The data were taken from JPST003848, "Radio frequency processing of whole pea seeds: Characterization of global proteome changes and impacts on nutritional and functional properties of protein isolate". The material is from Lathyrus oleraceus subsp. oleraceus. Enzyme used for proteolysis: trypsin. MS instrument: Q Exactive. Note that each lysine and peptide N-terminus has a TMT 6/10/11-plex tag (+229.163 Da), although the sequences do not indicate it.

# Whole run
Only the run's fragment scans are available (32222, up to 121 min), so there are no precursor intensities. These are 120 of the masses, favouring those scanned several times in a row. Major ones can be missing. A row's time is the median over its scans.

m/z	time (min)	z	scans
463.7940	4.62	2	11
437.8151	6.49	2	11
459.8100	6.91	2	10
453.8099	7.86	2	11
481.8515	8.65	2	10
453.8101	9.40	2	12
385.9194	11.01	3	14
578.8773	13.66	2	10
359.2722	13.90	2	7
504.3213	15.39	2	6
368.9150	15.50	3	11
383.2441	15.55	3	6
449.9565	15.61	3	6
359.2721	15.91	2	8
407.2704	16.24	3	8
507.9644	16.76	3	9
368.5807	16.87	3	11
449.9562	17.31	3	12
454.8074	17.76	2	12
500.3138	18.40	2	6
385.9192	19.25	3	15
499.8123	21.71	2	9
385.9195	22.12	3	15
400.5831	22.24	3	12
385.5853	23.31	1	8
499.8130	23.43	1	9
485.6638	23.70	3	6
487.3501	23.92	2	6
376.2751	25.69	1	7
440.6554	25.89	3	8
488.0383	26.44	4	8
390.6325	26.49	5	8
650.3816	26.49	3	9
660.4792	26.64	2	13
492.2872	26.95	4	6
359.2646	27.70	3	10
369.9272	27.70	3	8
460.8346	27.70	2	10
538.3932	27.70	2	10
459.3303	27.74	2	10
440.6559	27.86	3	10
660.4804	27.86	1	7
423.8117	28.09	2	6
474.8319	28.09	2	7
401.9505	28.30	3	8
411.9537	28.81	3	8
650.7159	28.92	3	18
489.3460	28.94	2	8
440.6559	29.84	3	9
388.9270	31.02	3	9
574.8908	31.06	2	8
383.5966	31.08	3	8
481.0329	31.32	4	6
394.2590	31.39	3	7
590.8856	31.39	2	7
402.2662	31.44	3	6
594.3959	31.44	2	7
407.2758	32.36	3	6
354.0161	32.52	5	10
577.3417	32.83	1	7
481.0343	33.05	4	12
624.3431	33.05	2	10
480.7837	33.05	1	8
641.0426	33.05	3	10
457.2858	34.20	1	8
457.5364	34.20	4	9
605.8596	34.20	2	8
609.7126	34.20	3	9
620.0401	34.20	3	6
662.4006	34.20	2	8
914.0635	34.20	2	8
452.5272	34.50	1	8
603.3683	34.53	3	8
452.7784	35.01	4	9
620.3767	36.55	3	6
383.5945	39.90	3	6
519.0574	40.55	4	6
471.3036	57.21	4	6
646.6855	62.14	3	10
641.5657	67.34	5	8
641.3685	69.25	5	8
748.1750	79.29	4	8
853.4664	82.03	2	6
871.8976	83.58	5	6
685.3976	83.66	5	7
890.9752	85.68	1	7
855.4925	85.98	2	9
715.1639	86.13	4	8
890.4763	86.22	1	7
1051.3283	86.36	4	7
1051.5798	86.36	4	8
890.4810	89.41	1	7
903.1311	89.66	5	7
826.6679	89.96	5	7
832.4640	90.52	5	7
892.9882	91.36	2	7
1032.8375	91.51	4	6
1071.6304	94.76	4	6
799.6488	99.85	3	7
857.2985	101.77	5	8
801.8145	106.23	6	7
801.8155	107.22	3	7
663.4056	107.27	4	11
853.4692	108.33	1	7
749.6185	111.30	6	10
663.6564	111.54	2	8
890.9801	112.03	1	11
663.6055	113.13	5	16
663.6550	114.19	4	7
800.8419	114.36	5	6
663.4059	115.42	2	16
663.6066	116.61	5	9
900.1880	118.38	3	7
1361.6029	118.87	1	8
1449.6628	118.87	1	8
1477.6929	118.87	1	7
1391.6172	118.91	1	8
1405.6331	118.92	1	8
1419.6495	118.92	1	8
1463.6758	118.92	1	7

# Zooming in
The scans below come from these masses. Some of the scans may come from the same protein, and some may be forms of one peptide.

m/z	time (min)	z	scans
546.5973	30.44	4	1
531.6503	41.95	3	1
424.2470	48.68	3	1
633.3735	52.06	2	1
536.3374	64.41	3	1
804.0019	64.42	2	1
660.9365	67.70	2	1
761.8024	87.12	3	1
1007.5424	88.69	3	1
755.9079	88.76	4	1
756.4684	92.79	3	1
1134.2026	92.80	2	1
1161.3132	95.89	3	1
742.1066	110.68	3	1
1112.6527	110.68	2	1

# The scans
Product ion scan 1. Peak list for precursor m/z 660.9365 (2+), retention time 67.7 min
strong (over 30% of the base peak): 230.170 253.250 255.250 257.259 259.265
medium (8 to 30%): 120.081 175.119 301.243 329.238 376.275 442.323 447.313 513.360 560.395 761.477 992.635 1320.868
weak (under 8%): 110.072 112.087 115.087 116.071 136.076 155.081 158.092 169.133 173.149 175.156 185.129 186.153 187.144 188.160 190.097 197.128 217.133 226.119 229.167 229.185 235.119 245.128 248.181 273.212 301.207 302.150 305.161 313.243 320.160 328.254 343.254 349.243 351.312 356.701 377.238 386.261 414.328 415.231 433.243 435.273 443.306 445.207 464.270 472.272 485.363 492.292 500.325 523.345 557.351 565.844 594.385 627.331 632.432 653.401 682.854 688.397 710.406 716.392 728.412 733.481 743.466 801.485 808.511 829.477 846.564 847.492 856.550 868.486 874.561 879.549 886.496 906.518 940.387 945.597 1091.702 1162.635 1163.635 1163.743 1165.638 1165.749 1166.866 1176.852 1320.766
ID: VLAFTLAK
P(correct): 0.98
Source protein: Ureidoglycolate hydrolase (KIW84_063668, A0A9D5A541)
Peak assignments: 120.081: Imm-F; 230.170: intact tag; 301.243: a1; 302.150: int(AFT-H2O); 320.160: int(AFT); 329.238: b1; 376.275: y1; 414.328: a2; 433.243: int(LAFT); 442.323: b2; 447.313: y2; 485.363: a3; 513.360: b3; 560.395: y3; 733.481: a5; 743.466: b5-H2O; 761.477: b5; 808.511: y5; 846.564: a6; 856.550: b6-H2O; 874.561: b6; 879.549: y6; 945.597: b7; 992.635: y7; 1320.868: precursor

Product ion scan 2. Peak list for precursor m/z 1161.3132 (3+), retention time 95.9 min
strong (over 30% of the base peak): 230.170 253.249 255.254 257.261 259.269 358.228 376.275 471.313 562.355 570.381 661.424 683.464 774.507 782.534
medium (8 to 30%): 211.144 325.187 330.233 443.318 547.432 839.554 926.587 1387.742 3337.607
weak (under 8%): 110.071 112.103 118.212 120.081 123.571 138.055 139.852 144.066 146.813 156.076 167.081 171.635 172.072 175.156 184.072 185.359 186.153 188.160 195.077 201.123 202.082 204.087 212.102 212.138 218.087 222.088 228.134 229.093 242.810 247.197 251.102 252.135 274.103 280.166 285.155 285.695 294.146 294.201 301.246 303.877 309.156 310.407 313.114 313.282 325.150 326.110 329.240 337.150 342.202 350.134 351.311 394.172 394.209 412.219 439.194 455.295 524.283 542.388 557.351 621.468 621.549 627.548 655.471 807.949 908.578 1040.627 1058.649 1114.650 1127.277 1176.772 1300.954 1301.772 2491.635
ID: QIVLVGSMGGTDLNNPLNSLGNGNILVWK
P(correct): 0.99
Source protein: NAD(P)-binding domain-containing protein (KIW84_034442, A0A9D4Y402)
Peak assignments: 172.072: int(GN); 184.072: int(NS-H2O); 201.123: int(SL); 202.082: int(NS); 211.144: int(PL); 212.102: int(NP); 228.134: int(LN); 229.093: int(NN); 230.170: intact tag; 274.103: int(GTD); 285.155: int(LGN); 325.187: int(NPL); 330.233: a1; 358.228: b1; 376.275: y1; 412.219: int(PLNS); 443.318: a2; 471.313: b2; 542.388: a3; 562.355: y2; 570.381: b3; 655.471: a4; 661.424: y3; 683.464: b4; 774.507: y4; 782.534: b5; 839.554: b6; 908.578: b7-H2O; 926.587: b7; 1058.649: y7; 1114.650: b9; 1387.742: b12

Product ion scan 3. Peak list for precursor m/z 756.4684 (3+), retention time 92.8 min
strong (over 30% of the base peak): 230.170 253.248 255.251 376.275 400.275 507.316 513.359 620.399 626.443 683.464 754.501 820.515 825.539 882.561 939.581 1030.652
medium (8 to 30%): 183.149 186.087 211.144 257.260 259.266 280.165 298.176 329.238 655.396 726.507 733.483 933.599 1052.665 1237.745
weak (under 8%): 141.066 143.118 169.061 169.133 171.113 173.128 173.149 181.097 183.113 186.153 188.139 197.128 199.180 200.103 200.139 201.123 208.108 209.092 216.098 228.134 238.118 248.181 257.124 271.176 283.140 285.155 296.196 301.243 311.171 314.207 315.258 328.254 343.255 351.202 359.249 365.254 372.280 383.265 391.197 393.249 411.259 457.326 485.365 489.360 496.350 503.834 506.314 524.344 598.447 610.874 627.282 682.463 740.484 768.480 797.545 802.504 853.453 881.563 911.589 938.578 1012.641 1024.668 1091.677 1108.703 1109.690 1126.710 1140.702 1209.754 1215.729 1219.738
ID: VAILGAAGGIGQPLSLLMK
P(correct): 0.99
Source protein: Malate dehydrogenase (KIW84_044187, A0A9D5AQ33)
Peak assignments: 143.118: int(LG-CO); 171.113: int(LG); 173.128: int(LS-CO); 183.113: int(LS-H2O); 183.149: int(PL-CO); 186.087: int(GQ); 200.103: int(GAA); 201.123: int(LS); 211.144: int(PL); 228.134: int(GGI); 230.170: intact tag; 257.124: int(GAAG); 280.165: int(PLS-H2O); 283.140: int(GQP); 285.155: int(GGIG); 296.196: int(LSL-H2O); 298.176: int(PLS); 301.243: a1; 314.207: int(LSL); 329.238: b1; 359.249: y1-NH3; 372.280: a2; 376.275: y1; 400.275: b2; 411.259: int(PLSL); 485.365: a3; 507.316: y2; 513.359: b3; 524.344: int(PLSLL); 598.447: a4; 620.399: y3; 626.443: b4; 683.464: b5; 726.507: a6; 733.483: y4; 754.501: b6; 797.545: a7; 802.504: y5-H2O; 820.515: y5; 825.539: b7; 882.561: b8; 911.589: a9; 933.599: y6; 939.581: b9; 1012.641: y7-H2O; 1024.668: a10; 1030.652: y7; 1052.665: b10; 1091.677: b11-H2O; 1109.690: b11; 1140.702: y8-H2O; 1209.754: a12; 1215.729: y9; 1219.738: b12-H2O; 1237.745: b12

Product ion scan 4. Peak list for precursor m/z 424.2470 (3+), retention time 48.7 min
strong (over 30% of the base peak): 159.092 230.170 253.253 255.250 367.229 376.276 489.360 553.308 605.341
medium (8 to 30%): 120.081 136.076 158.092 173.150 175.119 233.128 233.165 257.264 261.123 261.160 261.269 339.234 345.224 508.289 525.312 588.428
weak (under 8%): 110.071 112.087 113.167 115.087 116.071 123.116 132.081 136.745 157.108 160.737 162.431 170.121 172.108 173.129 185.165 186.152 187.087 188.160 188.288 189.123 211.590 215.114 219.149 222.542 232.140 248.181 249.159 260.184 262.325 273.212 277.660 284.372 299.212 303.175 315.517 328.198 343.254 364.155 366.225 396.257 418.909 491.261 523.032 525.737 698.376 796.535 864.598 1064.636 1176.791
ID: HWIPYIGR
P(correct): 0.99
Source protein: Protein disulfide-isomerase 5-4 (KIW84_073591, A0A9D4VP33)
Peak assignments: 110.071: Imm-H; 112.087: Imm-R-NH3; 136.076: Imm-Y; 157.108: y1-H2O; 158.092: y1-NH3; 159.092: Imm-W; 175.119: y1; 215.114: y2-NH3; 230.170: intact tag; 232.140: y2; 233.128: int(PY-CO); 261.123: int(PY); 303.175: y5^2; 328.198: y3-NH3; 339.234: a1; 345.224: y3; 367.229: b1; 491.261: y4-NH3; 508.289: y4; 525.312: a2; 553.308: b2; 605.341: y5

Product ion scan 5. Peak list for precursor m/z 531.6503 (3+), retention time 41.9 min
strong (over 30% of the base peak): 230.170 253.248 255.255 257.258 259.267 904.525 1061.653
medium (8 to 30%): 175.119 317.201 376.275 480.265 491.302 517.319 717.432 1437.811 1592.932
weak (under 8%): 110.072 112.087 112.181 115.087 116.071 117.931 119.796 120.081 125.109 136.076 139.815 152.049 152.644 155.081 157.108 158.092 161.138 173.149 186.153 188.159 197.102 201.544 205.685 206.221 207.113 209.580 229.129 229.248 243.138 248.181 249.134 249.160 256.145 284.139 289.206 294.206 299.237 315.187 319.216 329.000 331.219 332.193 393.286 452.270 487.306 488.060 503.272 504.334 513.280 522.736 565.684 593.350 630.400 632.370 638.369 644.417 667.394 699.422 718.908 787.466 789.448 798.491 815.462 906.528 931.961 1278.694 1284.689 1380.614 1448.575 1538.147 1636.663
ID: SYLGRPWQK
P(correct): 0.90
Source protein: Pectinesterase (KIW84_070320, A0A9D4VGH9)
Peak assignments: 112.087: Imm-R-NH3; 136.076: Imm-Y; 230.170: intact tag; 289.206: a1; 317.201: b1; 376.275: y1; 452.270: b6^2; 480.265: b2; 487.306: y2-NH3; 504.334: y2; 593.350: b3; 787.466: y4; 789.448: b5-NH3; 1592.932: precursor

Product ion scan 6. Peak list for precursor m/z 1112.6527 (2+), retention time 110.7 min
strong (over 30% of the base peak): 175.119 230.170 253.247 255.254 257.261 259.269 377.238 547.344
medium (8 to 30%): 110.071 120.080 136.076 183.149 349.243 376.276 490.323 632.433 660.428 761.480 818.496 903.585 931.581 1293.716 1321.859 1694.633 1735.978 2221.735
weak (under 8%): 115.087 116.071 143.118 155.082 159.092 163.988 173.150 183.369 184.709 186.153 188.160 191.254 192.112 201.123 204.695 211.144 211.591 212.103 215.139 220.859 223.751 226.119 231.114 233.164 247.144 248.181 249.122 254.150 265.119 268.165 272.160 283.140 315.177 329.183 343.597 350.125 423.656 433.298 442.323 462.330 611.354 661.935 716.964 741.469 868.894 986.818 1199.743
ID: FIGITGLPLGIFTYVLDR
P(correct): 0.90
Source protein: NADP-dependent oxidoreductase domain-containing protein (KIW84_072694, A0A9D4ZWC9)
Peak assignments: 120.080: Imm-F; 136.076: Imm-Y; 175.119: y1; 230.170: intact tag; 254.150: int(GIT-H2O); 268.165: int(GLP); 272.160: int(GIT); 329.183: int(GITG); 349.243: a1; 377.238: b1; 462.330: a2; 490.323: b2; 547.344: b3; 632.433: a4; 660.428: b4; 761.480: b5; 818.496: b6; 903.585: a7; 931.581: b7; 1293.716: y11

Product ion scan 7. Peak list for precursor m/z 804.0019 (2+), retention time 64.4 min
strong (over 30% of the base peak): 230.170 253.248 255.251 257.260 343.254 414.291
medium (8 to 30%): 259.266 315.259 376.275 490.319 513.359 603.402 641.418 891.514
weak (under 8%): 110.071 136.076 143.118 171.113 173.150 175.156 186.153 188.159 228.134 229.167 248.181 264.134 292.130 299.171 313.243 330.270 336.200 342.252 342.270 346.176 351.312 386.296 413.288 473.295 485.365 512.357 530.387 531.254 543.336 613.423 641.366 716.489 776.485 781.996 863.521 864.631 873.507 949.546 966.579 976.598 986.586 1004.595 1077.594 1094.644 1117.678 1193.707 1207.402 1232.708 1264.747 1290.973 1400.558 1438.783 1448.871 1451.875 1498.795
ID: LAVQYSLLNK
P(correct): 0.99
Source protein: NADP-dependent oxidoreductase domain-containing protein (KIW84_072694, A0A9D4ZWC9)
Peak assignments: 136.076: Imm-Y; 230.170: intact tag; 299.171: int(AVQ); 315.259: a1; 343.254: b1; 376.275: y1; 386.296: a2; 414.291: b2; 473.295: y2-NH3; 485.365: a3; 490.319: y2; 513.359: b3; 603.402: y3; 613.423: a4; 641.418: b4; 716.489: y4; 863.521: a6; 873.507: b6-H2O; 891.514: b6; 949.546: y6-NH3; 966.579: y6; 976.598: a7; 986.586: b7-H2O; 1004.595: b7; 1094.644: y7; 1117.678: b8; 1193.707: y8; 1264.747: y9

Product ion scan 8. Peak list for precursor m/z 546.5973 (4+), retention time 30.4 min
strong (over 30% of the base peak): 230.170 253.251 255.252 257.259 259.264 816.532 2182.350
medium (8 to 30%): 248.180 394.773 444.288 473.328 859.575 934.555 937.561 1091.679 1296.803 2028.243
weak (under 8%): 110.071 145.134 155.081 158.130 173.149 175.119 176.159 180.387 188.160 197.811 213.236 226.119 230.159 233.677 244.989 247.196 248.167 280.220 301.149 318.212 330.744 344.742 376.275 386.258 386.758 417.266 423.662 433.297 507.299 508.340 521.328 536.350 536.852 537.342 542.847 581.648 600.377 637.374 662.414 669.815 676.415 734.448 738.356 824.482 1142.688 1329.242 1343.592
ID: KTQAPGAGPSKPK
P(correct): 0.99
Source protein: T-complex protein 1 subunit gamma (KIW84_013250, A0A9D5BJK4)
Peak assignments: 230.170: intact tag; 344.742: b2^2; 376.275: y1; 444.288: b4^2; 473.328: y2; 521.328: b6^2; 536.350: y6^2; 600.377: y8^2; 816.532: b3; 1296.803: y9

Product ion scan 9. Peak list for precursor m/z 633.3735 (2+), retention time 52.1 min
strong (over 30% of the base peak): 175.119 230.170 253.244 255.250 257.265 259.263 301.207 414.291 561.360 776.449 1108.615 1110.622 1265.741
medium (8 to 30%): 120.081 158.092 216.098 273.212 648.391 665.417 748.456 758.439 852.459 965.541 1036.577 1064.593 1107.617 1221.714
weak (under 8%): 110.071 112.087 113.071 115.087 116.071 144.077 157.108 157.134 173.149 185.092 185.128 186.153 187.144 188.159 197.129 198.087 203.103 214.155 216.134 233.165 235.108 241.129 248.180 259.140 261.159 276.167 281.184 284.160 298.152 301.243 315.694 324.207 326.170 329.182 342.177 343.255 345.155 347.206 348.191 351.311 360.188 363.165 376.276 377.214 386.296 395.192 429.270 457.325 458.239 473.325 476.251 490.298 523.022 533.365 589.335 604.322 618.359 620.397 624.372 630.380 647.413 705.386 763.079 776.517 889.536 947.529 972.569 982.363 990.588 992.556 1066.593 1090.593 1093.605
ID: ALFSQITTR
P(correct): 0.99
Source protein: NAD(P)-binding domain-containing protein (KIW84_034442, A0A9D4Y402)
Peak assignments: 112.087: Imm-R-NH3; 120.081: Imm-F; 157.108: y1-H2O; 158.092: y1-NH3; 175.119: y1; 230.170: intact tag; 259.140: y2-NH3; 273.212: a1; 276.167: y2; 301.207: b1; 329.182: int(SQI); 345.155: int(FSQ-H2O); 348.191: int(LFS); 360.188: y3-NH3; 363.165: int(FSQ); 377.214: y3; 386.296: a2; 414.291: b2; 476.251: int(LFSQ); 490.298: y4; 533.365: a3; 561.360: b3; 618.359: y5; 620.397: a4; 624.372: precursor-H2O^2; 630.380: b4-H2O; 648.391: b4; 705.386: y6; 748.456: a5; 758.439: b5-H2O; 776.449: b5; 852.459: y7; 889.536: b6; 947.529: y8-H2O; 965.541: y8; 972.569: b7-H2O; 990.588: b7; 1265.741: precursor

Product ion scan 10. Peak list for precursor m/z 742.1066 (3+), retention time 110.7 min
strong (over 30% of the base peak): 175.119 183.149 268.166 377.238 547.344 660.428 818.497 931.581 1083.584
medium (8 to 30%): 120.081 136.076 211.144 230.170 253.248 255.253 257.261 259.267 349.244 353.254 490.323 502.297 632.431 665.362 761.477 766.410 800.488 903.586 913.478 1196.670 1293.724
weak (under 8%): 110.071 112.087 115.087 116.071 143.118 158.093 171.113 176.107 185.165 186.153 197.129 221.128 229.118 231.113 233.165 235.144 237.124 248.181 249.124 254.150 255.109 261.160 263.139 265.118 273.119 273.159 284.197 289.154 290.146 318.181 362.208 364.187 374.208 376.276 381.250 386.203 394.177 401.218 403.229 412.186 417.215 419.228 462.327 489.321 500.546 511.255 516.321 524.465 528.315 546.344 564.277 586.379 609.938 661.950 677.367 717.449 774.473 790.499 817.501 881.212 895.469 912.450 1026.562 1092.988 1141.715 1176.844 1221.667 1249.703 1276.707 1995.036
The same neutral mass as scan 6, in a different charge state and at about the same time. Recurring here: scan 6's b2, b3, b4, b5, b6, b7, y1 and y11.
ID: FIGITGLPLGIFTYVLDR
P(correct): 0.99
Source protein: NADP-dependent oxidoreductase domain-containing protein (KIW84_072694, A0A9D4ZWC9)
Peak assignments: 112.087: Imm-R-NH3; 120.081: Imm-F; 136.076: Imm-Y; 143.118: int(IG-CO); 158.093: y1-NH3; 171.113: int(IG); 175.119: y1; 183.149: int(LP-CO); 211.144: int(LP); 221.128: int(FT-CO); 229.118: int(LD); 230.170: intact tag; 231.113: int(FT-H2O); 233.165: int(IF-CO); 235.144: int(YV-CO); 237.124: int(TY-CO); 249.124: int(FT); 261.160: int(IF); 263.139: int(YV); 265.118: int(TY); 268.166: int(GLP); 273.119: y2-NH3; 284.197: int(IGI); 290.146: y2; 318.181: int(GIF); 349.244: a1; 362.208: int(IFT); 364.187: int(TYV); 377.238: b1; 381.250: int(GLPL); 386.203: y3-NH3; 394.177: int(FTY-H2O); 403.229: y3; 412.186: int(FTY); 419.228: int(GIFT); 462.327: a2; 490.323: b2; 502.297: y4; 511.255: int(FTYV); 528.315: int(PLGIF); 547.344: b3; 632.431: a4; 660.428: b4; 665.362: y5; 761.477: b5; 766.410: y6; 790.499: a6; 800.488: b6-H2O; 818.497: b6; 895.469: y7-H2O; 903.586: a7; 913.478: y7; 931.581: b7; 1026.562: y8; 1083.584: y9; 1141.715: b9; 1196.670: y10; 1293.724: y11

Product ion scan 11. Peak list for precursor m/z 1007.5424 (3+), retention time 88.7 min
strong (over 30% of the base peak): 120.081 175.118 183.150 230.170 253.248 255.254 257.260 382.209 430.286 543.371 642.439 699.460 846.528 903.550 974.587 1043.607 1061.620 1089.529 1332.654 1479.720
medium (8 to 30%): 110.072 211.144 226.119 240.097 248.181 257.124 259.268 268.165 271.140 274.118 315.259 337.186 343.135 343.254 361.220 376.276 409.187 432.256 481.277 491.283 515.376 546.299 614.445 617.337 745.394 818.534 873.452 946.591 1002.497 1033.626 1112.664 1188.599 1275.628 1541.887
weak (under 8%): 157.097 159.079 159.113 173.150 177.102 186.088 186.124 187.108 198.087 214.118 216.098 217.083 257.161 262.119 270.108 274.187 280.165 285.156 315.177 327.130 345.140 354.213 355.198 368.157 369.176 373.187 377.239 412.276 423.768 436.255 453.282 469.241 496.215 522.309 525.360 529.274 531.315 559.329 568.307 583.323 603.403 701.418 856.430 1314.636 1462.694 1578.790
ID: LSLVGFGASPLGNVFGSVSEQQANASVR
P(correct): 0.99
Source protein: NADP-dependent oxidoreductase domain-containing protein (KIW84_072694, A0A9D4ZWC9)
Peak assignments: 120.081: Imm-F; 157.097: int(VG); 159.113: int(SV-CO); 175.118: y1; 183.150: int(PL-CO); 186.088: int(AN); 186.124: int(NV-CO); 187.108: int(SV); 198.087: int(GAS-H2O); 211.144: int(PL); 214.118: int(NV); 216.098: int(GAS); 217.083: int(SE); 230.170: intact tag; 257.124: int(QQ); 257.161: y2-NH3; 262.119: int(GFG); 268.165: int(PLG); 271.140: int(GNV); 274.187: y2; 285.156: int(LGN); 315.259: a1; 327.130: int(SEQ-H2O); 343.254: b1; 345.140: int(SEQ); 355.198: int(SPLG); 361.220: y3; 382.209: int(PLGN); 412.276: b2-H2O; 430.286: b2; 432.256: y4; 481.277: int(PLGNV); 515.376: a3; 525.360: b3-H2O; 529.274: y5-NH3; 543.371: b3; 546.299: y5; 614.445: a4; 617.337: y6; 642.439: b4; 699.460: b5; 745.394: y7; 818.534: a6; 846.528: b6; 856.430: y8-NH3; 873.452: y8; 903.550: b7; 946.591: a8; 974.587: b8; 1002.497: y9; 1033.626: a9; 1043.607: b9-H2O; 1061.620: b9; 1089.529: y10; 1188.599: y11; 1275.628: y12; 1314.636: y13-H2O; 1332.654: y13; 1462.694: y14-NH3; 1479.720: y14; 1541.887: b14; 1578.790: y15

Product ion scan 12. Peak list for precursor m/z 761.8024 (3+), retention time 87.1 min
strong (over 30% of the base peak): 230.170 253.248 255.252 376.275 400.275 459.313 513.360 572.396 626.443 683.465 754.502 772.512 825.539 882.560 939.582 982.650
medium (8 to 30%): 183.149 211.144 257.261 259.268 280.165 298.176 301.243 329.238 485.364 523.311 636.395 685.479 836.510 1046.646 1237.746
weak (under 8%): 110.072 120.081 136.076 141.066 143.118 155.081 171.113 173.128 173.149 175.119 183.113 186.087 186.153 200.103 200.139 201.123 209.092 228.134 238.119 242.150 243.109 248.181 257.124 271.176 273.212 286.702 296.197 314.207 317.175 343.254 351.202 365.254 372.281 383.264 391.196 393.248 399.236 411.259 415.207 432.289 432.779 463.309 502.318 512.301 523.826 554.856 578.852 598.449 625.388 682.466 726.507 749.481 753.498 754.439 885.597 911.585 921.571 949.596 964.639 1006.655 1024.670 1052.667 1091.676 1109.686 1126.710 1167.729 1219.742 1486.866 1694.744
Relative to scan 3, the neutral mass is about 16.00 Da heavier. Shared peaks include scan 3's b6, b7, b8, b9, b10, b11, b12 and y1. Moved by the same mass: that scan's y2 to 523.311, y3 to 636.395, y4 to 749.481, y5 to 836.510, y6 to 949.596.
ID: VAILGAAGGIGQPLSLLM[Oxidation]K
P(correct): 0.99
Source protein: Malate dehydrogenase (KIW84_044187, A0A9D5AQ33)
Peak assignments: 143.118: int(LG-CO); 171.113: int(LG); 173.128: int(LS-CO); 183.113: int(LS-H2O); 183.149: int(PL-CO); 186.087: int(GQ); 200.103: int(GAA); 201.123: int(LS); 211.144: int(PL); 228.134: int(GGI); 230.170: intact tag; 242.150: int(LGA); 257.124: int(GAAG); 280.165: int(PLS-H2O); 296.197: int(LSL-H2O); 298.176: int(PLS); 301.243: a1; 314.207: int(LSL); 329.238: b1; 372.281: a2; 376.275: y1; 400.275: b2; 411.259: int(PLSL); 459.313: y2-CH4SO; 485.364: a3; 513.360: b3; 523.311: y2; 523.826: y7^2; 572.396: y3-CH4SO; 578.852: y8-H2O^2; 598.449: a4; 626.443: b4; 636.395: y3; 683.465: b5; 685.479: y4-CH4SO; 726.507: a6; 749.481: y4; 754.502: b6; 772.512: y5-CH4SO; 825.539: b7; 836.510: y5; 882.560: b8; 885.597: y6-CH4SO; 911.585: a9; 921.571: b9-H2O; 939.582: b9; 949.596: y6; 982.650: y7-CH4SO; 1024.670: a10; 1046.646: y7; 1052.667: b10; 1091.676: b11-H2O; 1109.686: b11; 1167.729: y9-CH4SO; 1219.742: b12-H2O; 1237.746: b12

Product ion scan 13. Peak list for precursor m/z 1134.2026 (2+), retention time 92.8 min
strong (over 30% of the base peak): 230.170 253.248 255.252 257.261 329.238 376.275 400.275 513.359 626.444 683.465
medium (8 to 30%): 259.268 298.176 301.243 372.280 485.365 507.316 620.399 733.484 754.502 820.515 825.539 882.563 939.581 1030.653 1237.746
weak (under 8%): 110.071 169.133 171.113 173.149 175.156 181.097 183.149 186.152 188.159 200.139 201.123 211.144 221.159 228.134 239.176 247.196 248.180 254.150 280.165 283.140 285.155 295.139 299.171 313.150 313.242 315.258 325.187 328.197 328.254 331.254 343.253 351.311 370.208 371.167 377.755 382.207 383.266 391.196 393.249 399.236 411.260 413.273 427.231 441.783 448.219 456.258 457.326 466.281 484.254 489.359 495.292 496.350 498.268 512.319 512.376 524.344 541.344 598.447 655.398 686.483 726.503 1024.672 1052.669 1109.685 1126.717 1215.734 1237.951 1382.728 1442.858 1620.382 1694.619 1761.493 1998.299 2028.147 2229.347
Same neutral mass as scan 3, in a different charge state and at about the same time. The peaks in common include that scan's b12, y1, y2, y3, y4, y5, y7 and y9.
ID: VAILGAAGGIGQPLSLLMK
P(correct): 0.99
Source protein: Malate dehydrogenase (KIW84_044187, A0A9D5AQ33)
Peak assignments: 171.113: int(LG); 183.149: int(PL-CO); 201.123: int(LS); 211.144: int(PL); 228.134: int(GGI); 230.170: intact tag; 280.165: int(PLS-H2O); 283.140: int(GQP); 285.155: int(GGIG); 298.176: int(PLS); 299.171: int(IGQ); 301.243: a1; 329.238: b1; 372.280: a2; 376.275: y1; 400.275: b2; 411.260: int(PLSL); 485.365: a3; 507.316: y2; 513.359: b3; 524.344: int(PLSLL); 598.447: a4; 620.399: y3; 626.444: b4; 683.465: b5; 726.503: a6; 733.484: y4; 754.502: b6; 820.515: y5; 825.539: b7; 882.563: b8; 939.581: b9; 1024.672: a10; 1030.653: y7; 1052.669: b10; 1109.685: b11; 1215.734: y9; 1237.746: b12; 1442.858: y12

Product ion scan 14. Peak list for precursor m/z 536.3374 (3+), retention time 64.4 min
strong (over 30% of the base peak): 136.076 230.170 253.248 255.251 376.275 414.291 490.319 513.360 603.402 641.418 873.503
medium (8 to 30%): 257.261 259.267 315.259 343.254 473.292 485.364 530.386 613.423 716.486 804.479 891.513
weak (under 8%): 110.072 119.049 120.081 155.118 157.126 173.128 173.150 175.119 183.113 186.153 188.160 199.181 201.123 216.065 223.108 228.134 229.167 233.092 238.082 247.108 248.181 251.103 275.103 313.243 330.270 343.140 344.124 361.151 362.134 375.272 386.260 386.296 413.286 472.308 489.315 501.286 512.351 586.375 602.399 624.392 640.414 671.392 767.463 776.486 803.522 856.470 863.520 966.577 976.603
The same neutral mass as scan 7, in a different charge state and at about the same time. Recurring here: scan 7's b3, b4, b6, y1, y2, y3, y4 and y6.
ID: LAVQYSLLNK
P(correct): 0.99
Source protein: NADP-dependent oxidoreductase domain-containing protein (KIW84_072694, A0A9D4ZWC9)
Peak assignments: 136.076: Imm-Y; 173.128: int(SL-CO); 183.113: int(SL-H2O); 201.123: int(SL); 223.108: int(YS-CO); 228.134: int(VQ); 230.170: intact tag; 233.092: int(YS-H2O); 251.103: int(YS); 315.259: a1; 343.254: b1; 376.275: y1; 386.296: a2; 414.291: b2; 472.308: y2-H2O; 473.292: y2-NH3; 485.364: a3; 490.319: y2; 513.360: b3; 586.375: y3-NH3; 603.402: y3; 613.423: a4; 624.392: b4-NH3; 641.418: b4; 716.486: y4; 776.486: a5; 803.522: y5; 804.479: b5; 863.520: a6; 873.503: b6-H2O; 891.513: b6; 966.577: y6

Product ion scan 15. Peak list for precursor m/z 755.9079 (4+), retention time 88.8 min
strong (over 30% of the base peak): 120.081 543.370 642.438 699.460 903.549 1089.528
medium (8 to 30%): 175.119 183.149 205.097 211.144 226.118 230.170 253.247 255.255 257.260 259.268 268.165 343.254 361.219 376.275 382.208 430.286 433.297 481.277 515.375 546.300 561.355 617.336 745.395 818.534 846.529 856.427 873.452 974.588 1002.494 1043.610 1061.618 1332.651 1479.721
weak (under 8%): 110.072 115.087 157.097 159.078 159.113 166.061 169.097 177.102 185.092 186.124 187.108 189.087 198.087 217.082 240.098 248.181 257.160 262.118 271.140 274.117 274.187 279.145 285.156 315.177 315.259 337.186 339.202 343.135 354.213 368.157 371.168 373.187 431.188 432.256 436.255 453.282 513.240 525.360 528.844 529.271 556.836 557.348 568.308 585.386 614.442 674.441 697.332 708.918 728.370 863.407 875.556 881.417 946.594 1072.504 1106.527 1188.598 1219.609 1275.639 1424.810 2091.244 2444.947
The same neutral mass as scan 11, at another charge and at about the same time. The peaks in common include that scan's y7, y8, y9, y10, y11, y12, y13 and y14.
ID: LSLVGFGASPLGNVFGSVSEQQANASVR
P(correct): 0.99
Source protein: NADP-dependent oxidoreductase domain-containing protein (KIW84_072694, A0A9D4ZWC9)
Peak assignments: 120.081: Imm-F; 157.097: int(VG); 159.078: int(AS); 159.113: int(SV-CO); 169.097: int(SV-H2O); 175.119: y1; 177.102: int(GF-CO); 183.149: int(PL-CO); 185.092: int(SP); 187.108: int(SV); 189.087: int(SE-CO); 205.097: int(GF); 211.144: int(PL); 217.082: int(SE); 230.170: intact tag; 257.160: y2-NH3; 262.118: int(GFG); 268.165: int(PLG); 271.140: int(GNV); 274.187: y2; 285.156: int(LGN); 315.259: a1; 343.254: b1; 361.219: y3; 382.208: int(PLGN); 430.286: b2; 432.256: y4; 481.277: int(PLGNV); 515.375: a3; 525.360: b3-H2O; 529.271: y5-NH3; 543.370: b3; 546.300: y5; 614.442: a4; 617.336: y6; 642.438: b4; 699.460: b5; 728.370: y7-NH3; 745.395: y7; 818.534: a6; 846.529: b6; 856.427: y8-NH3; 873.452: y8; 875.556: a7; 903.549: b7; 946.594: a8; 974.588: b8; 1002.494: y9; 1043.610: b9-H2O; 1061.618: b9; 1072.504: y10-NH3; 1089.528: y10; 1188.598: y11; 1275.639: y12; 1332.651: y13; 1424.810: b13-H2O; 1479.721: y14

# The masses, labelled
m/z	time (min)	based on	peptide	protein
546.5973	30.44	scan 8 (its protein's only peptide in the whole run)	KTQAPGAGPSKPK	T-complex protein 1 subunit gamma (A0A9D5BJK4) (rests on one peptide)
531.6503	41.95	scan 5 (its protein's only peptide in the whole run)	SYLGRPWQK	Pectinesterase (A0A9D4VGH9) (rests on one peptide)
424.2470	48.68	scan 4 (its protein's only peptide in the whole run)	HWIPYIGR	Protein disulfide-isomerase 5-4 (A0A9D4VP33) (rests on one peptide)
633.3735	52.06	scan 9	ALFSQITTR	NAD(P)-binding domain-containing protein (A0A9D4Y402)
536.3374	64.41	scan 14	LAVQYSLLNK	NADP-dependent oxidoreductase domain-containing protein (A0A9D4ZWC9)
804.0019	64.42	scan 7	LAVQYSLLNK	NADP-dependent oxidoreductase domain-containing protein (A0A9D4ZWC9)
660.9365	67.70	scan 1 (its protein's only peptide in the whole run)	VLAFTLAK	Ureidoglycolate hydrolase (A0A9D5A541) (rests on one peptide)
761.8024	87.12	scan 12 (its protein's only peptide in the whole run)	VAILGAAGGIGQPLSLLM[Oxidation]K	Malate dehydrogenase (A0A9D5AQ33) (rests on one peptide)
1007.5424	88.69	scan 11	LSLVGFGASPLGNVFGSVSEQQANASVR	NADP-dependent oxidoreductase domain-containing protein (A0A9D4ZWC9)
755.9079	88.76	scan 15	LSLVGFGASPLGNVFGSVSEQQANASVR	NADP-dependent oxidoreductase domain-containing protein (A0A9D4ZWC9)
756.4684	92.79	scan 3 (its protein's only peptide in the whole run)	VAILGAAGGIGQPLSLLMK	Malate dehydrogenase (A0A9D5AQ33) (rests on one peptide)
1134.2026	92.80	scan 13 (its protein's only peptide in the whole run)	VAILGAAGGIGQPLSLLMK	Malate dehydrogenase (A0A9D5AQ33) (rests on one peptide)
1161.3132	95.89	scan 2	QIVLVGSMGGTDLNNPLNSLGNGNILVWK	NAD(P)-binding domain-containing protein (A0A9D4Y402)
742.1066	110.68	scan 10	FIGITGLPLGIFTYVLDR	NADP-dependent oxidoreductase domain-containing protein (A0A9D4ZWC9)
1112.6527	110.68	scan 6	FIGITGLPLGIFTYVLDR	NADP-dependent oxidoreductase domain-containing protein (A0A9D4ZWC9)

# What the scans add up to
- Scans 2 and 9: 2 peptides of NAD(P)-binding domain-containing protein (KIW84_034442, A0A9D4Y402). These scans cover residues 203-231 and 320-328 of its 329 residues.
- Scans 6, 7, 10, 11, 14 and 15: 3 peptides of NADP-dependent oxidoreductase domain-containing protein (KIW84_072694, A0A9D4ZWC9). These scans cover residues 16-43, 153-170 and 253-262 of its 317 residues.